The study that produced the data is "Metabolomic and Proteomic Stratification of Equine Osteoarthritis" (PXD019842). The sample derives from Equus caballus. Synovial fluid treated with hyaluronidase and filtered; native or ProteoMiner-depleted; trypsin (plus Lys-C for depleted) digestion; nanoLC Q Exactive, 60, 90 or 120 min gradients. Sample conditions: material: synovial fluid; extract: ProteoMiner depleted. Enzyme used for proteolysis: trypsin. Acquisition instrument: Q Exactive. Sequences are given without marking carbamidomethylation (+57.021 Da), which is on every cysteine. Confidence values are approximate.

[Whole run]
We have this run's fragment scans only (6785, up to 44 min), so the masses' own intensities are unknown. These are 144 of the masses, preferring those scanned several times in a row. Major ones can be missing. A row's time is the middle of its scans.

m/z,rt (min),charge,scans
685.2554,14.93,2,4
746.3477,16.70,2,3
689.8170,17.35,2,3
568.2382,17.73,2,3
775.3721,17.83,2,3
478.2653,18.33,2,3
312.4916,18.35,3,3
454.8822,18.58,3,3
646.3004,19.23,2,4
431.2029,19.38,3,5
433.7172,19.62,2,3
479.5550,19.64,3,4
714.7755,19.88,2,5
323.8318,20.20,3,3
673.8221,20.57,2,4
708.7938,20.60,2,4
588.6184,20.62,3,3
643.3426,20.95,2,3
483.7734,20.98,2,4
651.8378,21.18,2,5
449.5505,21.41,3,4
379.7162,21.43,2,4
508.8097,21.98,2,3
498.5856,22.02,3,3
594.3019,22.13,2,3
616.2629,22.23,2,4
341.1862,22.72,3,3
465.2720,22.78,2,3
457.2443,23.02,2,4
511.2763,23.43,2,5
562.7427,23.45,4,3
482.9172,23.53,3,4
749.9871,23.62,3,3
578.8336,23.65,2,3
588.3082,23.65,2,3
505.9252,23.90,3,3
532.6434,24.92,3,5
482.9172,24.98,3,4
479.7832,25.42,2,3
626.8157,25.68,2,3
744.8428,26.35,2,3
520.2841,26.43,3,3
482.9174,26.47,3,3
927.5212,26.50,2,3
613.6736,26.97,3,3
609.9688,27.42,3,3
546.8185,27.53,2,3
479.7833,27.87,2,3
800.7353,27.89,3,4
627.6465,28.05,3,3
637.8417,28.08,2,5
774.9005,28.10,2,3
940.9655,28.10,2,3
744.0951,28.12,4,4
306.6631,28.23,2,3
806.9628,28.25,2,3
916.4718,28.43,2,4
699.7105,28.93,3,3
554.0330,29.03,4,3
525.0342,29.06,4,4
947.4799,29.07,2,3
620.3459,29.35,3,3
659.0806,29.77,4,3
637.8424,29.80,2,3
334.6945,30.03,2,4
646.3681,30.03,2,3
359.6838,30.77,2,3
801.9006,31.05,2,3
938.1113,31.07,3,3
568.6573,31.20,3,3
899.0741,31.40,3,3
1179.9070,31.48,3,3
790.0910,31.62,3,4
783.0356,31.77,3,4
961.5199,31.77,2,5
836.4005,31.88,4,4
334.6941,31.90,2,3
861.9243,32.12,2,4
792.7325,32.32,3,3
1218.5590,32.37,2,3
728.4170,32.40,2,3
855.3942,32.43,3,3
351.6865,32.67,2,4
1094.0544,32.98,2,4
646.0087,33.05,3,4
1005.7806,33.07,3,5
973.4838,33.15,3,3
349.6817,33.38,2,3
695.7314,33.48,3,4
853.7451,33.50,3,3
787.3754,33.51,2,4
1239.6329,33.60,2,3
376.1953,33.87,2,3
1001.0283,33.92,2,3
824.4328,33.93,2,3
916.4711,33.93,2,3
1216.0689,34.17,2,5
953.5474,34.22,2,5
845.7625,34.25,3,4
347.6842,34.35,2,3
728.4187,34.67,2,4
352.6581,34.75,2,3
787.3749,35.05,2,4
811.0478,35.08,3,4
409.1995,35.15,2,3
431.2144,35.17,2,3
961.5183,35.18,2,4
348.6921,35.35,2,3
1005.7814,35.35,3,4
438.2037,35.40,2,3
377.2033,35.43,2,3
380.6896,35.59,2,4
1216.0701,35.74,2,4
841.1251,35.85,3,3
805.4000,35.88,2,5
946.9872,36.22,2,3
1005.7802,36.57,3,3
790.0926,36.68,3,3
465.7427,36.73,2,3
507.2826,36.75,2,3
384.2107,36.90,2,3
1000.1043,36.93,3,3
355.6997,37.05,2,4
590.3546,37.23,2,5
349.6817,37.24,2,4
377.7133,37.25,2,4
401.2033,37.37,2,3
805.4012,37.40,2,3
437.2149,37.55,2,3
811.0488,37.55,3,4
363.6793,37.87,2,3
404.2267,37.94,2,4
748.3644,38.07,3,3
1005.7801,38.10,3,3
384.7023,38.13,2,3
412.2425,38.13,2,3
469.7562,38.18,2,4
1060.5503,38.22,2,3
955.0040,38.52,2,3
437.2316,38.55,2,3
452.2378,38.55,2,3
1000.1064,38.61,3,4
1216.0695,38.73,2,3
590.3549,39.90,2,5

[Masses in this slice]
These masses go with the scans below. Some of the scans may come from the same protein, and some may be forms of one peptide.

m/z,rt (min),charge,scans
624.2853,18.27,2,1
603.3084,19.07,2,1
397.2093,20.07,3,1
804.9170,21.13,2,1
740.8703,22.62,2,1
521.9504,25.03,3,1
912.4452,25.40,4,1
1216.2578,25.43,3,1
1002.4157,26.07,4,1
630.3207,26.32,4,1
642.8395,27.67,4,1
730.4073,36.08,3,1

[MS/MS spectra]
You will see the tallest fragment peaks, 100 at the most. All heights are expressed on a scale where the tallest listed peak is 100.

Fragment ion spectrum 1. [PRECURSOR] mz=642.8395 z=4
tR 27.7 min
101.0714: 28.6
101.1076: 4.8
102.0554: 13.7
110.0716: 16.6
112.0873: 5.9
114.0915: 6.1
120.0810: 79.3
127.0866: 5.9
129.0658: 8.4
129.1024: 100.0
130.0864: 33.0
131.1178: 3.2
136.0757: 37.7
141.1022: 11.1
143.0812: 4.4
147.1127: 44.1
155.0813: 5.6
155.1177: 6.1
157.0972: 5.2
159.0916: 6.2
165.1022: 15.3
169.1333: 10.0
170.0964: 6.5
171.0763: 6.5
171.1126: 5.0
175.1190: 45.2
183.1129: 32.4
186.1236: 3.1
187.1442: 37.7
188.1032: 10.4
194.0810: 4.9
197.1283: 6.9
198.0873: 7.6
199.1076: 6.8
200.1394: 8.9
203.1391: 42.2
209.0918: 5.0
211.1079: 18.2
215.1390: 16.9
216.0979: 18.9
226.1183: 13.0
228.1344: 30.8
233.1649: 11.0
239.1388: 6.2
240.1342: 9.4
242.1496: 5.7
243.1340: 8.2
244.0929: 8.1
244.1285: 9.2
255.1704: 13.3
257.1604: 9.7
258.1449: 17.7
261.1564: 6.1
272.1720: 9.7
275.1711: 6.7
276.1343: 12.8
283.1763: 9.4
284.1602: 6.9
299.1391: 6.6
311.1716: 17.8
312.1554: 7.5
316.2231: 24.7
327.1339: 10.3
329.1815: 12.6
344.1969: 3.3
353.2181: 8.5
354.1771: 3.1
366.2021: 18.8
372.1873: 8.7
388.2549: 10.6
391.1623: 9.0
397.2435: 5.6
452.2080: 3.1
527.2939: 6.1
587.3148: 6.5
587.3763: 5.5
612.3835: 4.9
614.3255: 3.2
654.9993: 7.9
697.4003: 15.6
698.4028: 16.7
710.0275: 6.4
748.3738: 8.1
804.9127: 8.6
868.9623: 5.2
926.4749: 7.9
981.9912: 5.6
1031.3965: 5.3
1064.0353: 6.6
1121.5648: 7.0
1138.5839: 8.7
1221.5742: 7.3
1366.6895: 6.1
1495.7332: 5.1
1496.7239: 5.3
Potential peptides: {"LNTLFQDKLEEVNTYRTDLQK": "confident, 99%"}
Protein: Apolipoprotein A-IV (APOA4, A0A5F5PEE6)
Peak assignments:
101.0714  imm. Q
101.1076  imm. K
102.0554  imm. E
112.0873  imm. R-NH3
120.0810  imm. F
129.1024  y1-H2O
130.0864  y1-NH3
136.0757  imm. Y
147.1127  y1
200.1394  a2
211.1079  b2-NH3
228.1344  b2
257.1604  y2-H2O
258.1449  y2-NH3
275.1711  y2
311.1716  b3-H2O
312.1554  b3-NH3
329.1815  b3
372.1873  int. QDK
388.2549  y3
391.1623  int. FQD
748.3738  y12^2
804.9127  y13^2
868.9623  y14^2
926.4749  y15^2
981.9912  y16-NH3^2
1064.0353  y17^2
1121.5648  y9-NH3
1138.5839  y9
1366.6895  y11
1495.7332  y12
1496.7239  y12+i

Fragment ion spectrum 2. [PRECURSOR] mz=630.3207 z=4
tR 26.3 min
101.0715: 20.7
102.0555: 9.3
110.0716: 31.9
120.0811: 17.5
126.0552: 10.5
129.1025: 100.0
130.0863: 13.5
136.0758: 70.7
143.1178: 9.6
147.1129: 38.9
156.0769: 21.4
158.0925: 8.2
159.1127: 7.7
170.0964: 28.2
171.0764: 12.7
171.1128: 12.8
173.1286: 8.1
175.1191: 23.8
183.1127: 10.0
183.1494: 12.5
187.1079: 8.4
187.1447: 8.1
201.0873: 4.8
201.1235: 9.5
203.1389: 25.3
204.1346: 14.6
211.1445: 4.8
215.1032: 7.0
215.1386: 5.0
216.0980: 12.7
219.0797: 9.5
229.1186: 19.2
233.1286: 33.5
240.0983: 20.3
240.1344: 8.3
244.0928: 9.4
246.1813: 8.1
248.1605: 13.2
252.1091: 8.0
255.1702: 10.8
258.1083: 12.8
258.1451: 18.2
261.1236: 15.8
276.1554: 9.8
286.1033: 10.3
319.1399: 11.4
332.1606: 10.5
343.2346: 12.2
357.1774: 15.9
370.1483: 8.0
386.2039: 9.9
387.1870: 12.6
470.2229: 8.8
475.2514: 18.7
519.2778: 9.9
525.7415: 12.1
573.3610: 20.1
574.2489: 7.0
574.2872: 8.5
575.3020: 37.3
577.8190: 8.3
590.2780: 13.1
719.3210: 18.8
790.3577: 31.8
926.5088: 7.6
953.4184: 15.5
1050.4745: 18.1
Potential peptides: {"IDQSVEQLRSQLAPYAEDAQEK": "probable, 90%"}
Protein: Apolipoprotein A-IV (APOA4, A0A5F5PEE6)
Peak assignments:
101.0715  imm. Q
102.0555  imm. E
129.1025  y1-H2O
130.0863  y1-NH3
136.0758  imm. Y
147.1129  y1
201.1235  a2
229.1186  b2
258.1451  y2-H2O
276.1554  y2
332.1606  int. APY
357.1774  b3
386.2039  y3-H2O
387.1870  y3-NH3
475.2514  y4
525.7415  y9^2
590.2780  y5
719.3210  y6
790.3577  y7
953.4184  y8
1050.4745  y9

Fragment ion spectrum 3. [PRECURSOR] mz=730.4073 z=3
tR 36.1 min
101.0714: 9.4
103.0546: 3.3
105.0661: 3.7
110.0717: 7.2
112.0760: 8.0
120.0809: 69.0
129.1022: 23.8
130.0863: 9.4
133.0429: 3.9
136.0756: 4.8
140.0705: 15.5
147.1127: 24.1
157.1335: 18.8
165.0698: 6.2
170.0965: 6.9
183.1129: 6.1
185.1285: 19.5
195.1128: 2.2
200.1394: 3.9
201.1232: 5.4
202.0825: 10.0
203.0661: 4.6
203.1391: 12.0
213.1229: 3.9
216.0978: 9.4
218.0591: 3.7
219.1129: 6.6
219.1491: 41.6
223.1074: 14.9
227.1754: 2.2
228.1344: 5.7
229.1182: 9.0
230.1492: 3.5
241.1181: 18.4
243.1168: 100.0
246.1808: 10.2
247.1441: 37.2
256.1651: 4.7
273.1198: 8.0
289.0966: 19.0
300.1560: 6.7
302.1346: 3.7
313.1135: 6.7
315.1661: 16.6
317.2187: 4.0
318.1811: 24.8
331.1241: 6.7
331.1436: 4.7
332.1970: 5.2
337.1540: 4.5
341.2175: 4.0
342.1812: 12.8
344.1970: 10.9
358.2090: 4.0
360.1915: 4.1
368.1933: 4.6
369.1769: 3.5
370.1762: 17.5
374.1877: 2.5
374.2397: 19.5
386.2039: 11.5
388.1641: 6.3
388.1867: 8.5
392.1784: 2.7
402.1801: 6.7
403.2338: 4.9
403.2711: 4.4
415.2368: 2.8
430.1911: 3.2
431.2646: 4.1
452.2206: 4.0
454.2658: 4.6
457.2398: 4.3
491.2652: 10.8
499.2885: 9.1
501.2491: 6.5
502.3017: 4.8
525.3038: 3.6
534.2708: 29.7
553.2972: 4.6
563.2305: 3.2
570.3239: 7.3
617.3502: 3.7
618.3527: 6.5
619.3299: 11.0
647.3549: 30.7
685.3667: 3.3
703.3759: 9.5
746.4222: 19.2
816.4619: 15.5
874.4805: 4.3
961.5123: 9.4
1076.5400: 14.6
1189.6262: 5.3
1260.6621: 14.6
Potential peptides: {"VFALASNLIAIDSQVLCGAVK": "confident, 99%"}
Protein: Complement C3 (C3, A0A9L0RG95)
Peak assignments:
101.0714  imm. Q
120.0809  imm. F
129.1022  y1-H2O
130.0863  y1-NH3
133.0429  imm. C(cam)
147.1127  y1
219.1491  a2
228.1344  int. GAV
246.1808  y2
247.1441  b2
256.1651  int. ALA
273.1198  int. ASN
289.0966  int. CGA
300.1560  int. AID
313.1135  int. DSQ-H2O
315.1661  int. SNL
317.2187  y3
318.1811  b3
331.1241  int. DSQ
331.1436  int. LCG
332.1970  int. FAL
341.2175  int. NLI
374.2397  y4
386.2039  int. LASN
388.1641  int. CGAV
402.1801  int. LCGA
403.2338  int. FALA
403.2711  a4
430.1911  int. DSQV
431.2646  b4
501.2491  int. QVLC
502.3017  b5
534.2708  y5
647.3549  y6
685.3667  b7-H2O
703.3759  b7
746.4222  y7
816.4619  b8
874.4805  y8
961.5123  y9
1076.5400  y10
1189.6262  y11
1260.6621  y12

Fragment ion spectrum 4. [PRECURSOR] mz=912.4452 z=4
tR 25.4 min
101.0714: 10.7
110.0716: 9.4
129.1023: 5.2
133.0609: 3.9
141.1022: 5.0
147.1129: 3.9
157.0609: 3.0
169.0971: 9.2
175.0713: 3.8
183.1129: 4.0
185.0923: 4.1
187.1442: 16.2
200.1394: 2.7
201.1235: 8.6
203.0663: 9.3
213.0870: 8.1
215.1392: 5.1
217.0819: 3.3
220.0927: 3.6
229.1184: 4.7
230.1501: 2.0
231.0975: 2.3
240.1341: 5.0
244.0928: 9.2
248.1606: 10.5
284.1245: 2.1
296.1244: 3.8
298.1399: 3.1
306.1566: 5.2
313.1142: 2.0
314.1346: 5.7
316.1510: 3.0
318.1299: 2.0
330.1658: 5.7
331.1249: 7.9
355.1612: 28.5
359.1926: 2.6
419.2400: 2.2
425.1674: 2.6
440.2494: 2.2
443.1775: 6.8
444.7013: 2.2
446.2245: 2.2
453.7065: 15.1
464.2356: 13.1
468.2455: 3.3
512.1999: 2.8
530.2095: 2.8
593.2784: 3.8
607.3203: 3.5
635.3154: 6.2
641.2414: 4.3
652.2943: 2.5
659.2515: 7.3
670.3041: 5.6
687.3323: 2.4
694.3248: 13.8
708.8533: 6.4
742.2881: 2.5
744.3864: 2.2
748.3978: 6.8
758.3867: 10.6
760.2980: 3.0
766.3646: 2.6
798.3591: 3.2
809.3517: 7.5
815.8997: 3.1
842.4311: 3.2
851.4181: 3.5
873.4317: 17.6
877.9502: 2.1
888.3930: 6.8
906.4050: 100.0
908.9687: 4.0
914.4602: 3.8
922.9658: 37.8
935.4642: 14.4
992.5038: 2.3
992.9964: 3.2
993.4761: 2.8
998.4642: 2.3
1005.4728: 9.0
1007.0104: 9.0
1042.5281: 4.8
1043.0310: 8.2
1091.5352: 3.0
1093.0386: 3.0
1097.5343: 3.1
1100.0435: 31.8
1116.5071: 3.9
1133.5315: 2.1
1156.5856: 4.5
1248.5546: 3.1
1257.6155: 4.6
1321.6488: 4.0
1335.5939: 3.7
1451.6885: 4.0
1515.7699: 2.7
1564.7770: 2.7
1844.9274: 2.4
Potential peptides: {"TLDPAHLGQNGVQREEVPAADLSDQVPDTESETK": "confident, 99%"}
Protein: a variant or close relative of Complement C3 (C3, A0A9L0RG95)
Peak assignments:
101.0714  imm. Q
110.0716  imm. H
129.1023  y1-H2O
141.1022  int. PA-CO
147.1129  y1
169.0971  int. PA
175.0713  int. SD-CO
183.1129  int. LS-H2O
185.0923  int. DP-CO
187.1442  a2
201.1235  int. LS
203.0663  int. SD
213.0870  int. DP
215.1392  b2
217.0819  int. DT
229.1184  int. LD
230.1501  y2-H2O
231.0975  int. TE
240.1341  int. PAA
244.0928  int. DQ
248.1606  y2
284.1245  int. DPA
296.1244  int. PDT-H2O
298.1399  int. DLS-H2O
306.1566  int. PAH
313.1142  int. SDQ-H2O
314.1346  int. PDT
316.1510  int. DLS
318.1299  int. TES
330.1658  b3
331.1249  int. SDQ
355.1612  int. PAAD
359.1926  y3-H2O
419.2400  int. PAHL
443.1775  int. PDTE
444.7013  y8-H2O^2
446.2245  y4-H2O
453.7065  y8^2
464.2356  y4
468.2455  int. PAADL
530.2095  int. PDTES
593.2784  y5
607.3203  a6
635.3154  b6
659.2515  int. PDTESE
694.3248  y6
744.3864  b14^2
748.3978  b7
809.3517  y7
873.4317  b16^2
888.3930  y8-H2O
906.4050  y8
914.4602  b26^3
922.9658  b17^2
1005.4728  y9
1007.0104  b19^2
1042.5281  b20^2
1043.0310  b20^2+i
1091.5352  b21-NH3^2
1100.0435  b21^2
1116.5071  y10-NH3
1133.5315  y10
1156.5856  b22^2
1248.5546  y11
1257.6155  b24^2
1321.6488  b25^2
1335.5939  y12
1844.9274  b17

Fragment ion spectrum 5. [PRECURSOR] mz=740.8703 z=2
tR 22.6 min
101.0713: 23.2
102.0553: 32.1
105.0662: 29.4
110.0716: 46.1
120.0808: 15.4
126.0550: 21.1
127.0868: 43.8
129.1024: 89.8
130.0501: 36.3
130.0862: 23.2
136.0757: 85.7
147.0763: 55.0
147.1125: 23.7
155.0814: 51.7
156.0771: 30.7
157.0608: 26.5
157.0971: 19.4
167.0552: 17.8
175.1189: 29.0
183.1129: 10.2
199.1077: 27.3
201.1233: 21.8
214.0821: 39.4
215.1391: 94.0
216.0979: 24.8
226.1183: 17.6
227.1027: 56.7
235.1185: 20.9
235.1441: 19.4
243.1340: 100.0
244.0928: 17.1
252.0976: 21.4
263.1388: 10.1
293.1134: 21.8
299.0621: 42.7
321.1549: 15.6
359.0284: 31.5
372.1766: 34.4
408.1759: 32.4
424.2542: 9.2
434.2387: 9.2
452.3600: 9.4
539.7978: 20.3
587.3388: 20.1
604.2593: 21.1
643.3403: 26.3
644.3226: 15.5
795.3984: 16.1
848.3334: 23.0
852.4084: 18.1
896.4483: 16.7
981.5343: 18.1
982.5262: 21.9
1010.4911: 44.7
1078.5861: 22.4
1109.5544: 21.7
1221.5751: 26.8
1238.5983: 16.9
Potential peptides: {"LEEVNTYRTDLQ": "confident, 99%"}
Protein: Apolipoprotein A-IV (APOA4, A0A5F5PEE6)
Peak assignments:
101.0713  imm. Q
102.0553  imm. E
130.0501  y1-NH3
136.0757  imm. Y
147.0763  y1
215.1391  a2
243.1340  b2
372.1766  b3
795.3984  y6
896.4483  y7
1010.4911  y8
1109.5544  y9
1221.5751  b10
1238.5983  y10

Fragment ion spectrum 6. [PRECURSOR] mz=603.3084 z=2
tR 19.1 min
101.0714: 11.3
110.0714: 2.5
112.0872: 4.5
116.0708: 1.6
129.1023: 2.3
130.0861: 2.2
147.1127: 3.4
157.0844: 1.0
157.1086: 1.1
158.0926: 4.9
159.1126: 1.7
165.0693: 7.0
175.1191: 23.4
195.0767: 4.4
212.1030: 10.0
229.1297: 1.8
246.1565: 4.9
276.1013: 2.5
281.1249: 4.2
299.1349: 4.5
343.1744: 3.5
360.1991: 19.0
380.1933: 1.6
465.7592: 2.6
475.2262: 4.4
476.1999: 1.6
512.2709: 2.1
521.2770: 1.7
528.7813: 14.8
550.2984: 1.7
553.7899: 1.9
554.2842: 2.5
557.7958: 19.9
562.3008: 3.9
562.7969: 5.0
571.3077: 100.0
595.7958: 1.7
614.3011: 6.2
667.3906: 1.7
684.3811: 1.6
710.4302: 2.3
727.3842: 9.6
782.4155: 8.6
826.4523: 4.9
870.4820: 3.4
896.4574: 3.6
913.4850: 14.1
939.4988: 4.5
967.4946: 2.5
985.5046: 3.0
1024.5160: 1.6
Potential peptides: {"M[+15.9949]QSVLRDNAR": "confident, 99%"}
Protein: Apolipoprotein A-IV (APOA4, A0A5F5PEE6)
Peak assignments:
101.0714  imm. Q
112.0872  imm. R-NH3
157.1086  y1-H2O
158.0926  y1-NH3
175.1191  y1
212.1030  b2-CH4SO
229.1297  y2-NH3
246.1565  y2
276.1013  b2
299.1349  b3-CH4SO
343.1744  y3-NH3
360.1991  y3
465.7592  y8^2
475.2262  y4
521.2770  y9-NH3^2
571.3077  parent-CH4SO^2
614.3011  y5-NH3
667.3906  b6-CH4SO
727.3842  y6-NH3
782.4155  b7-CH4SO
826.4523  y7-NH3
896.4574  b8-CH4SO
913.4850  y8-NH3
967.4946  b9-CH4SO

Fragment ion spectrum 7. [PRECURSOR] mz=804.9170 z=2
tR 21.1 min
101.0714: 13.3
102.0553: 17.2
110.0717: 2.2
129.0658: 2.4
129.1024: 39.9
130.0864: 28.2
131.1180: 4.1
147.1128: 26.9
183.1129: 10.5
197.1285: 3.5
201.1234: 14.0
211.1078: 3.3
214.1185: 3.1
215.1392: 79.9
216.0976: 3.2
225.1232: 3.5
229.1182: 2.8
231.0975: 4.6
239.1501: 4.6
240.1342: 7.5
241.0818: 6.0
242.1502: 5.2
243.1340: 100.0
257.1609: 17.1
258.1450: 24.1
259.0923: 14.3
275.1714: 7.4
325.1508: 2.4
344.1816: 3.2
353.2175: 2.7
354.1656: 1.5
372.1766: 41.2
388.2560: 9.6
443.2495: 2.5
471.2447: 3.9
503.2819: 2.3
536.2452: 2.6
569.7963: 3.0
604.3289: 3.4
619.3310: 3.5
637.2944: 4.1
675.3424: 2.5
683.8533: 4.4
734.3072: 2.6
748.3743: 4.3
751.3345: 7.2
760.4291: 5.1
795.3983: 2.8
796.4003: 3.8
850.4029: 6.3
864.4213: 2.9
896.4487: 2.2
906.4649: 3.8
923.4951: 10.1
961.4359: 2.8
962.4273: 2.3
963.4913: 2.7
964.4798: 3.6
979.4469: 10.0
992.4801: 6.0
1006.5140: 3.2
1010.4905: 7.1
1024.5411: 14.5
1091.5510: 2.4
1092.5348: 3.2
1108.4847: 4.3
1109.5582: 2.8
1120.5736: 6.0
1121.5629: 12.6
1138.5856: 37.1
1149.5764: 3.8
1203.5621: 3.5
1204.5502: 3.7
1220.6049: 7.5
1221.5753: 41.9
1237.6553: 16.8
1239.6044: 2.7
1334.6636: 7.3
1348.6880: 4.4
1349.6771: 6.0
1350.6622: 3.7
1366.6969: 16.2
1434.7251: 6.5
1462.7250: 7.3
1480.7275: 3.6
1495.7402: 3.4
Compared with scan 5, the neutral mass is about 128.09 Da heavier. The peaks in common include that scan's b2, b3 and b10. Moved by the same mass: scan 5's y1 to 275.1714 (y2 here), y6 to 923.4951 (y7 here), y7 to 1024.5411 (y8 here), y8 to 1138.5856 (y9 here), y9 to 1237.6553 (y10 here).
Potential peptides: {"LEEVNTYRTDLQK": "confident, 99%"}
Protein: Apolipoprotein A-IV (APOA4, A0A5F5PEE6)
Peak assignments:
101.0714  imm. Q
102.0553  imm. E
129.1024  y1-H2O
130.0864  y1-NH3
147.1128  y1
201.1234  int. EV-CO
211.1078  int. EV-H2O
214.1185  int. VN
215.1392  a2
216.0976  int. NT
225.1232  b2-H2O
229.1182  int. EV
231.0975  int. EE-CO
241.0818  int. EE-H2O
242.1502  int. LQ
243.1340  b2
257.1609  y2-H2O
258.1450  y2-NH3
259.0923  int. EE
275.1714  y2
344.1816  a3
354.1656  b3-H2O
372.1766  b3
388.2560  y3
443.2495  a4
471.2447  b4
503.2819  y4
536.2452  int. YRTD
569.7963  y9^2
604.3289  y5
619.3310  y10^2
675.3424  y11-NH3^2
683.8533  y11^2
748.3743  y12^2
760.4291  y6
796.4003  parent-NH3^2
906.4649  y7-NH3
923.4951  y7
1024.5411  y8
1120.5736  y9-H2O
1121.5629  y9-NH3
1138.5856  y9
1203.5621  b10-H2O
1204.5502  b10-NH3
1221.5753  b10
1237.6553  y10
1334.6636  b11
1348.6880  y11-H2O
1349.6771  y11-NH3
1366.6969  y11
1434.7251  a12
1462.7250  b12
1495.7402  y12

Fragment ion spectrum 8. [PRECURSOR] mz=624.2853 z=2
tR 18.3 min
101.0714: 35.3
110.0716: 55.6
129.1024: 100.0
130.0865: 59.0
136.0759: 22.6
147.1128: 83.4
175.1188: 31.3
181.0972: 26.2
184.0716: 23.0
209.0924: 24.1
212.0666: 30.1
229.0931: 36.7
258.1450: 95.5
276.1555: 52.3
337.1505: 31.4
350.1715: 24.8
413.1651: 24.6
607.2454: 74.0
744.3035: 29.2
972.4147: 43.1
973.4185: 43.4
Potential peptides: {"KYCYELDEK": "probable, 85%", "anything else": "unlikely, 15%"}
Protein: Vitronectin (VTN, F6V881)
Peak assignments:
129.1024  y1-H2O
130.0865  y1-NH3
136.0759  imm. Y
147.1128  y1
258.1450  y2-H2O
276.1555  y2
744.3035  b5
972.4147  b7
973.4185  b7+i

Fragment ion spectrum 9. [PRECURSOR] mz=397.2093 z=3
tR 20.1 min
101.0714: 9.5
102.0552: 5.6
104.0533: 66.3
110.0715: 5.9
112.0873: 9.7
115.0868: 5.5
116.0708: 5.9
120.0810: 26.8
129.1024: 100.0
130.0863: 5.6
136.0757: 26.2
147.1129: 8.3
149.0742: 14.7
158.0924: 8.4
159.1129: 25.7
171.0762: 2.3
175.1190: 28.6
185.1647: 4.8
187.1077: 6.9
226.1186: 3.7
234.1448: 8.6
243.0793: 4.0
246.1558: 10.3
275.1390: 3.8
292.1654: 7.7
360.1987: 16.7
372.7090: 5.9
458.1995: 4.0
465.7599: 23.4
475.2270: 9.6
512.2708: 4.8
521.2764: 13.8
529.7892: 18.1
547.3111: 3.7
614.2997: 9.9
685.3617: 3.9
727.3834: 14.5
Relative to scan 6, the neutral mass is about 16.00 Da lighter. The peaks in common include that scan's y1, y2, y3, y4 and y8^2.
Potential peptides: {"MQSVLRDNAR": "confident, 99%"}
Protein: Apolipoprotein A-IV (APOA4, A0A5F5PEE6)
Peak assignments:
101.0714  imm. Q
104.0533  imm. M
112.0873  imm. R-NH3
158.0924  y1-NH3
159.1129  int. SV-CO
175.1190  y1
187.1077  int. SV
243.0793  b2-NH3
246.1558  y2
360.1987  y3
372.7090  y6^2
458.1995  y4-NH3
465.7599  y8^2
475.2270  y4
521.2764  y9-NH3^2
529.7892  y9^2
614.2997  y5-NH3
727.3834  y6-NH3

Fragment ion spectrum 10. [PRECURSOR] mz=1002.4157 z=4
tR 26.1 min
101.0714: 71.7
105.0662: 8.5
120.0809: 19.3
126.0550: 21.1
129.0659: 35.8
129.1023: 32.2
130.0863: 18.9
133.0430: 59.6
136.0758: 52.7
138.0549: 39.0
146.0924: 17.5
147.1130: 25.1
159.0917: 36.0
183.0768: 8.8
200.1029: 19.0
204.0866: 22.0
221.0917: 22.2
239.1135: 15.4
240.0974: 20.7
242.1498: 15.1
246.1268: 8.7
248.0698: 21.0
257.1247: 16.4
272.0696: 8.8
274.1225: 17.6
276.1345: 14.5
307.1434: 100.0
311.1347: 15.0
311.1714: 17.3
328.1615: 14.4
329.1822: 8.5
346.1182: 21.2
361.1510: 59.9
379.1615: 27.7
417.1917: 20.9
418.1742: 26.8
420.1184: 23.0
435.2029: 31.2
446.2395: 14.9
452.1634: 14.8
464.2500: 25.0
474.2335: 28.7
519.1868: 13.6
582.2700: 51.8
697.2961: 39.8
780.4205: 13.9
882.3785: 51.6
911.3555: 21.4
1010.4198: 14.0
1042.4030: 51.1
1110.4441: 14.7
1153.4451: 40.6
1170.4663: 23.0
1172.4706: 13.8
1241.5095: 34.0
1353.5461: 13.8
Potential peptides: {"YGGTICSGDVWDQASCHSPASCLQQAQCGQDFQCK": "probable, 90%"}
Protein: Complement C8 alpha chain (C8A, A0A5F5PQS3)
Peak assignments:
101.0714  imm. Q
120.0809  imm. F
129.1023  y1-H2O
130.0863  y1-NH3
133.0430  imm. C(cam)
136.0758  imm. Y
147.1130  y1
159.0917  imm. W
200.1029  int. QA
221.0917  b2
242.1498  int. LQ
246.1268  int. IC-CO
248.0698  int. CS
257.1247  int. QQ
274.1225  int. IC
276.1345  int. FQ
307.1434  y2
328.1615  int. QQA
329.1822  int. GGTI
346.1182  int. QCG
361.1510  b4-H2O
379.1615  b4
417.1917  y3-H2O
418.1742  y3-NH3
420.1184  int. CSGD
435.2029  y3
474.2335  b5-H2O
582.2700  y4
697.2961  y5
882.3785  y7
911.3555  b9
1010.4198  b10
1042.4030  y8
1110.4441  b21-NH3^2
1153.4451  y9-NH3
1170.4663  y9
1172.4706  y30^3
1241.5095  y10

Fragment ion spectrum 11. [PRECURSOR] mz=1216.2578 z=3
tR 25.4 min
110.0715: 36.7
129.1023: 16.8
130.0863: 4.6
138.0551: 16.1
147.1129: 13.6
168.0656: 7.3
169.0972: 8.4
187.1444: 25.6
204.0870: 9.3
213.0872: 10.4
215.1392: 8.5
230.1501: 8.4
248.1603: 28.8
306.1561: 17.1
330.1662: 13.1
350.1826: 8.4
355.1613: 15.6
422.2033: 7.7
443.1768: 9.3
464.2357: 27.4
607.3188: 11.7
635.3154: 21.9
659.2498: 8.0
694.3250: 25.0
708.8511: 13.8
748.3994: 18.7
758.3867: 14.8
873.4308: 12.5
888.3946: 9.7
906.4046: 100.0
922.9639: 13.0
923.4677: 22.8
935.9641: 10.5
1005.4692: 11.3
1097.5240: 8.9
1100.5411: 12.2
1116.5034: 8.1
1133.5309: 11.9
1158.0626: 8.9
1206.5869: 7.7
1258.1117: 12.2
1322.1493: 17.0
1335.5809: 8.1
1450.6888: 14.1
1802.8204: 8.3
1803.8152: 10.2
The same neutral mass as scan 4, at another charge and at about the same time. The peaks in common include scan 4's y1, y2, y4, y6, y8, y9, y10 and y12.
Potential peptides: {"TLDPAHLGQNGVQREEVPAADLSDQVPDTESETK": "probable, 90%"}
Protein: a variant or close relative of Complement C3 (C3, A0A9L0RG95)
Peak assignments:
110.0715  imm. H
129.1023  y1-H2O
130.0863  y1-NH3
147.1129  y1
169.0972  int. PA
187.1444  a2
213.0872  int. DP
215.1392  b2
230.1501  y2-H2O
248.1603  y2
306.1561  int. PAH
330.1662  b3
355.1613  int. PAAD
443.1768  int. PDTE
464.2357  y4
607.3188  a6
635.3154  b6
659.2498  int. PDTESE
694.3250  y6
748.3994  b7
873.4308  b16^2
888.3946  y8-H2O
906.4046  y8
922.9639  b17^2
923.4677  b17^2+i
1005.4692  y9
1116.5034  y10-NH3
1133.5309  y10
1335.5809  y12
1802.8204  y17
1803.8152  y17+i

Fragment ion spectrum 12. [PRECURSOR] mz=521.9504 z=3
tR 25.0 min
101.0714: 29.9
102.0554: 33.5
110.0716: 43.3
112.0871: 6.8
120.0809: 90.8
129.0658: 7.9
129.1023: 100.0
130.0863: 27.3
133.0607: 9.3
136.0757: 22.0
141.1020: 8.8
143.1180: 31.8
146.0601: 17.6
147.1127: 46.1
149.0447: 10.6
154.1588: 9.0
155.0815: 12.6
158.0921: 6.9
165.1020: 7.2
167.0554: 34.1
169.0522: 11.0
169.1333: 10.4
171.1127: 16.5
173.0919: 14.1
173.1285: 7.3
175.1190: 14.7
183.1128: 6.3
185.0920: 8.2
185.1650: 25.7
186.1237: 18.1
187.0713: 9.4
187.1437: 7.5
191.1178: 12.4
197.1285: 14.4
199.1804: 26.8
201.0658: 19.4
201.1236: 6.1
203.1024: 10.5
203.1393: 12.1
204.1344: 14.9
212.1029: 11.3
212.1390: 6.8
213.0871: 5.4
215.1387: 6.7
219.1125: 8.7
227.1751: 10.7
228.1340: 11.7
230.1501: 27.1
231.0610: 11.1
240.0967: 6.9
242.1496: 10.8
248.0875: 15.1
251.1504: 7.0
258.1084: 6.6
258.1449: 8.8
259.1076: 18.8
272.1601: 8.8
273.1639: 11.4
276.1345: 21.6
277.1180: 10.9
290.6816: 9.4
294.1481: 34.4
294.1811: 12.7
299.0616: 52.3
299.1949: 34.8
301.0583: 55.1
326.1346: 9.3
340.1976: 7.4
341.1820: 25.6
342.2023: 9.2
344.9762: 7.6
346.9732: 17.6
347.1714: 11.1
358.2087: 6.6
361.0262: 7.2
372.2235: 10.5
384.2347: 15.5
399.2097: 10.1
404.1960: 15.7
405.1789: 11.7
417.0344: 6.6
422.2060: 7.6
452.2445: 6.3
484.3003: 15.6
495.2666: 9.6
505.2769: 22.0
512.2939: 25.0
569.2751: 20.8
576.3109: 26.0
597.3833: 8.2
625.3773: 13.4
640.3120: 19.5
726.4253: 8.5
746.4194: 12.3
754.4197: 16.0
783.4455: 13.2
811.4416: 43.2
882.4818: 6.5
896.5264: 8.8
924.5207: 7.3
Potential peptides: {"LNRQLEGLAFQM[+15.9949]K": "confident, 99%"}
Protein: Apolipoprotein A-IV (APOA4, A0A5F5PEE6)
Peak assignments:
101.0714  imm. Q
102.0554  imm. E
112.0871  imm. R-NH3
120.0809  imm. F
129.1023  y1-H2O
130.0863  y1-NH3
147.1127  y1
228.1340  b2
230.1501  y2-CH4SO
242.1496  int. GLA
277.1180  y2-NH3
294.1481  y2
347.1714  int. AFQ
358.2087  y3-CH4SO
384.2347  b3
399.2097  int. NRQ
404.1960  y3-H2O
405.1789  y3-NH3
422.2060  y3
484.3003  a4
495.2666  b4-NH3
505.2769  y4-CH4SO
512.2939  b4
569.2751  y4
576.3109  y5-CH4SO
597.3833  a5
625.3773  b5
640.3120  y5
726.4253  a6
746.4194  y7-CH4SO
754.4197  b6
783.4455  a7
811.4416  b7
896.5264  a8
924.5207  b8

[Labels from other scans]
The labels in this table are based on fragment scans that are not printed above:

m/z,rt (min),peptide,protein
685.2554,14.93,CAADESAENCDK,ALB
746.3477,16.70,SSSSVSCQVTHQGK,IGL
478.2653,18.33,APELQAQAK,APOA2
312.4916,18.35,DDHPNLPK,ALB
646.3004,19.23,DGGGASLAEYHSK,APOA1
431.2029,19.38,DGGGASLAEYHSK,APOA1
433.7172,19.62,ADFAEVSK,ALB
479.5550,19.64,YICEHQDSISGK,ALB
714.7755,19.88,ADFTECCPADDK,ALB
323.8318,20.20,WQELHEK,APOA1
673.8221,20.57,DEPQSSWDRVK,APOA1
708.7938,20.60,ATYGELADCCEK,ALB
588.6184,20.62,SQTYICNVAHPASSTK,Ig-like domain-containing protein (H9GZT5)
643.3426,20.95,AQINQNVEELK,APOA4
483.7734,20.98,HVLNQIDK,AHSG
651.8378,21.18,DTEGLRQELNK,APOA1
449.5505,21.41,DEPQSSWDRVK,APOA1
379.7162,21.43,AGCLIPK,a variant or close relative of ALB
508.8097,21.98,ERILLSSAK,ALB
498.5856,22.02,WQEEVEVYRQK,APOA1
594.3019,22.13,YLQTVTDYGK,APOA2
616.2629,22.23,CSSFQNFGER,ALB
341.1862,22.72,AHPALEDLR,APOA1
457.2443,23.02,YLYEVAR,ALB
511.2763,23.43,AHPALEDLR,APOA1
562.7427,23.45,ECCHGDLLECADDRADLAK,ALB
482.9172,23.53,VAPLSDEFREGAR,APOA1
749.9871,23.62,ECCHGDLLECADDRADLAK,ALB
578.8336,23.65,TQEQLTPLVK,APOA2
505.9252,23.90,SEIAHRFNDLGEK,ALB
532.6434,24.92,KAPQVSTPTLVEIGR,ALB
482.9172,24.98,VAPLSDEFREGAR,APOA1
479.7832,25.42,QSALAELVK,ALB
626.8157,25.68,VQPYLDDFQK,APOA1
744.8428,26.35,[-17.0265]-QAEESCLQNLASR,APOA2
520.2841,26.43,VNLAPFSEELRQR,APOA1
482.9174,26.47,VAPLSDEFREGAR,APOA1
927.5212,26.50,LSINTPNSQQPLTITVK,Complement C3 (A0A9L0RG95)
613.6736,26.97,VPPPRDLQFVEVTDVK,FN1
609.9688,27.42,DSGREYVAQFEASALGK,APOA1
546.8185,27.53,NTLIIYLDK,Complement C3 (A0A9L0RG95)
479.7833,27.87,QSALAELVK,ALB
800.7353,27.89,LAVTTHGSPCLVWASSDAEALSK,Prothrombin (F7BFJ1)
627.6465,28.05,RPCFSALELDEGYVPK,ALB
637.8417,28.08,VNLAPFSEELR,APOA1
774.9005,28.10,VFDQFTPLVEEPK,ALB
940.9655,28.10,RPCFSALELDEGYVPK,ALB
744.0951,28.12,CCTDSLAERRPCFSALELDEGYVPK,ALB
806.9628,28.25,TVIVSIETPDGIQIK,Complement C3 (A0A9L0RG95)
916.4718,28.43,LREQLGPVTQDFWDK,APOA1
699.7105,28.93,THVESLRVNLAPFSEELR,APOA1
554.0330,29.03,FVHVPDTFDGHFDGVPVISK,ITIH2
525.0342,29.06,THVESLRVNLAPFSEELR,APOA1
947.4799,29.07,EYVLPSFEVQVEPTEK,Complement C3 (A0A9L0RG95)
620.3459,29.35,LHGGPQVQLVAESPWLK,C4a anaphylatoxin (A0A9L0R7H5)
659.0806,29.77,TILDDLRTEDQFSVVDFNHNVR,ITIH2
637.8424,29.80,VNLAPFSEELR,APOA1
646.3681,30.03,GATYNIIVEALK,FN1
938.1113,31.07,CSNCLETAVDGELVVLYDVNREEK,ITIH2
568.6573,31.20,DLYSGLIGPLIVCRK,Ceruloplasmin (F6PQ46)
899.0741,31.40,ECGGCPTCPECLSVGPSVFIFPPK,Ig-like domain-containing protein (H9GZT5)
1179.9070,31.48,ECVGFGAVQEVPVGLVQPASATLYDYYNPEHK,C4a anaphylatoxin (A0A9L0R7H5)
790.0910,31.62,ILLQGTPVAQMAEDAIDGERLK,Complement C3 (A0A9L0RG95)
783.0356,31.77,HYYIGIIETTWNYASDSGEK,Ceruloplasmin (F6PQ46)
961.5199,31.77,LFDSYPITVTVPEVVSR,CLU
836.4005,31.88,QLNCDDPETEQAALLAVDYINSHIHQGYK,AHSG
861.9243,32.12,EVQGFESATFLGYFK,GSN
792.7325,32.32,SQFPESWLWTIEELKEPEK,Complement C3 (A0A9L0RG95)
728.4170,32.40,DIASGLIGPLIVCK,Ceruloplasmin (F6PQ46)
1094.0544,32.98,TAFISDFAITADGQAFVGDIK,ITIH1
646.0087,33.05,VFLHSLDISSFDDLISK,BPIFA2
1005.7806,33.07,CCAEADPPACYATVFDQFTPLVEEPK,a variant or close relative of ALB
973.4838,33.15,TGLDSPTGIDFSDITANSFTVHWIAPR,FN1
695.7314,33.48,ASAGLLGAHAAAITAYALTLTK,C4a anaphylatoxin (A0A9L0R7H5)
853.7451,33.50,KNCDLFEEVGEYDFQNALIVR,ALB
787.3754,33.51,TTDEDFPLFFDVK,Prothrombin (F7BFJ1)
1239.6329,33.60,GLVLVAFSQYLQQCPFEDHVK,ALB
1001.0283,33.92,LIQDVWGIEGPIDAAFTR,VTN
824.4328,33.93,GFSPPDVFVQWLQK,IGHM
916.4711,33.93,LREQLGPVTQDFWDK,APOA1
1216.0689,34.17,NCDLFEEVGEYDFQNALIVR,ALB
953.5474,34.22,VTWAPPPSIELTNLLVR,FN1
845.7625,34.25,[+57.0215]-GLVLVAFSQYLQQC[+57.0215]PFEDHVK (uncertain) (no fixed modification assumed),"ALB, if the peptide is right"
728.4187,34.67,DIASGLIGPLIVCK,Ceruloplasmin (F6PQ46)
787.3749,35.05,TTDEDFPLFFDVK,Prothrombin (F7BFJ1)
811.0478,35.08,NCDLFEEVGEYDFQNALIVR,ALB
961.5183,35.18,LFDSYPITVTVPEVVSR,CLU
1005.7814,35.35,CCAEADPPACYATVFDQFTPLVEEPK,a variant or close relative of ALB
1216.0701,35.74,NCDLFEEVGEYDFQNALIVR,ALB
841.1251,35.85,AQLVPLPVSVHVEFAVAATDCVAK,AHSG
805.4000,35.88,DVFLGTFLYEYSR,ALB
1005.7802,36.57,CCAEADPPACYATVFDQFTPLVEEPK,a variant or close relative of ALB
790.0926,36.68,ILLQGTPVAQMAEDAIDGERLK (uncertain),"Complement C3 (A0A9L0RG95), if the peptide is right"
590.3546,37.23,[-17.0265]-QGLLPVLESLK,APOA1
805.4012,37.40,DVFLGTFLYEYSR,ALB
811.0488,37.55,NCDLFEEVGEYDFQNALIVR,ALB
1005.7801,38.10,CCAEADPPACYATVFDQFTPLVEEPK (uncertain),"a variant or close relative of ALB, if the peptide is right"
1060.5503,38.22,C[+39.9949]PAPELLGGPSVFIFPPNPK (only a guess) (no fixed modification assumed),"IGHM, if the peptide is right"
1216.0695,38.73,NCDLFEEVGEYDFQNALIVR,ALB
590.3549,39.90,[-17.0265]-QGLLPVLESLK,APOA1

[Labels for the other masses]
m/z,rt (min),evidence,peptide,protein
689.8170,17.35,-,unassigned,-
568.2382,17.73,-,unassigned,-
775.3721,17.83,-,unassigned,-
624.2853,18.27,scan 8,KYCYELDEK,VTN
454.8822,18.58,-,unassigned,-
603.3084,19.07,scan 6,M[+15.9949]QSVLRDNAR,APOA4
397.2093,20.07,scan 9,MQSVLRDNAR,APOA4
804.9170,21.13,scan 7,LEEVNTYRTDLQK,APOA4
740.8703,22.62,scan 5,LEEVNTYRTDLQ,APOA4
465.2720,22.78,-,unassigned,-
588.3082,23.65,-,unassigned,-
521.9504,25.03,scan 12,LNRQLEGLAFQM[+15.9949]K,APOA4
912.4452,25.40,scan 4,TLDPAHLGQNGVQREEVPAADLSDQVPDTESETK,a variant or close relative of Complement C3 (A0A9L0RG95)
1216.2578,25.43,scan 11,TLDPAHLGQNGVQREEVPAADLSDQVPDTESETK,a variant or close relative of Complement C3 (A0A9L0RG95)
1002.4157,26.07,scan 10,YGGTICSGDVWDQASCHSPASCLQQAQCGQDFQCK,C8A
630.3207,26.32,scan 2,IDQSVEQLRSQLAPYAEDAQEK,APOA4
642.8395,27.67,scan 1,LNTLFQDKLEEVNTYRTDLQK,APOA4
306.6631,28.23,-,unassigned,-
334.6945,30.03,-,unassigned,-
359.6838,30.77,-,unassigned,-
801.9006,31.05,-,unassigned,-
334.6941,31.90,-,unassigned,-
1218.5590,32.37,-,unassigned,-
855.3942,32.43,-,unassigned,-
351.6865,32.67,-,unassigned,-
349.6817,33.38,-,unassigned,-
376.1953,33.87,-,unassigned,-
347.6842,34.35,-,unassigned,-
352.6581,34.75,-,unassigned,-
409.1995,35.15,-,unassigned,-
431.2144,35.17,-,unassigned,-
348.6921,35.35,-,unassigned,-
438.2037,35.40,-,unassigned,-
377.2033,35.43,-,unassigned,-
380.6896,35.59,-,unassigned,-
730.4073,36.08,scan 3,VFALASNLIAIDSQVLCGAVK,Complement C3 (A0A9L0RG95)
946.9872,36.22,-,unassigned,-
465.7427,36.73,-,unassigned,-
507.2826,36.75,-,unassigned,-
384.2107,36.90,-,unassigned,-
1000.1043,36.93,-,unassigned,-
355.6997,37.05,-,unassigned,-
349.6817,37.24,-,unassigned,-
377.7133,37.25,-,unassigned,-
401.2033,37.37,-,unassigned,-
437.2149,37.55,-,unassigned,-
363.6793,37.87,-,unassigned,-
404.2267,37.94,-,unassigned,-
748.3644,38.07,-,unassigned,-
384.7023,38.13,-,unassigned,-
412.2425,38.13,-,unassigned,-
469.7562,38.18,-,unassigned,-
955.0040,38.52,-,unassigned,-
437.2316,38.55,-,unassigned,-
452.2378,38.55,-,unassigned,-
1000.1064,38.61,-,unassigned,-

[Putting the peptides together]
- Scans 1, 2, 5, 6, 7, 9 and 12: 6 peptides of Apolipoprotein A-IV (APOA4, A0A5F5PEE6). These scans cover residues 58-78, 164-173 and 212-246 of its 381 residues.
- Scans 3, 4 and 11: 2 peptides of Complement C3 (C3, A0A9L0RG95) or of its close relatives.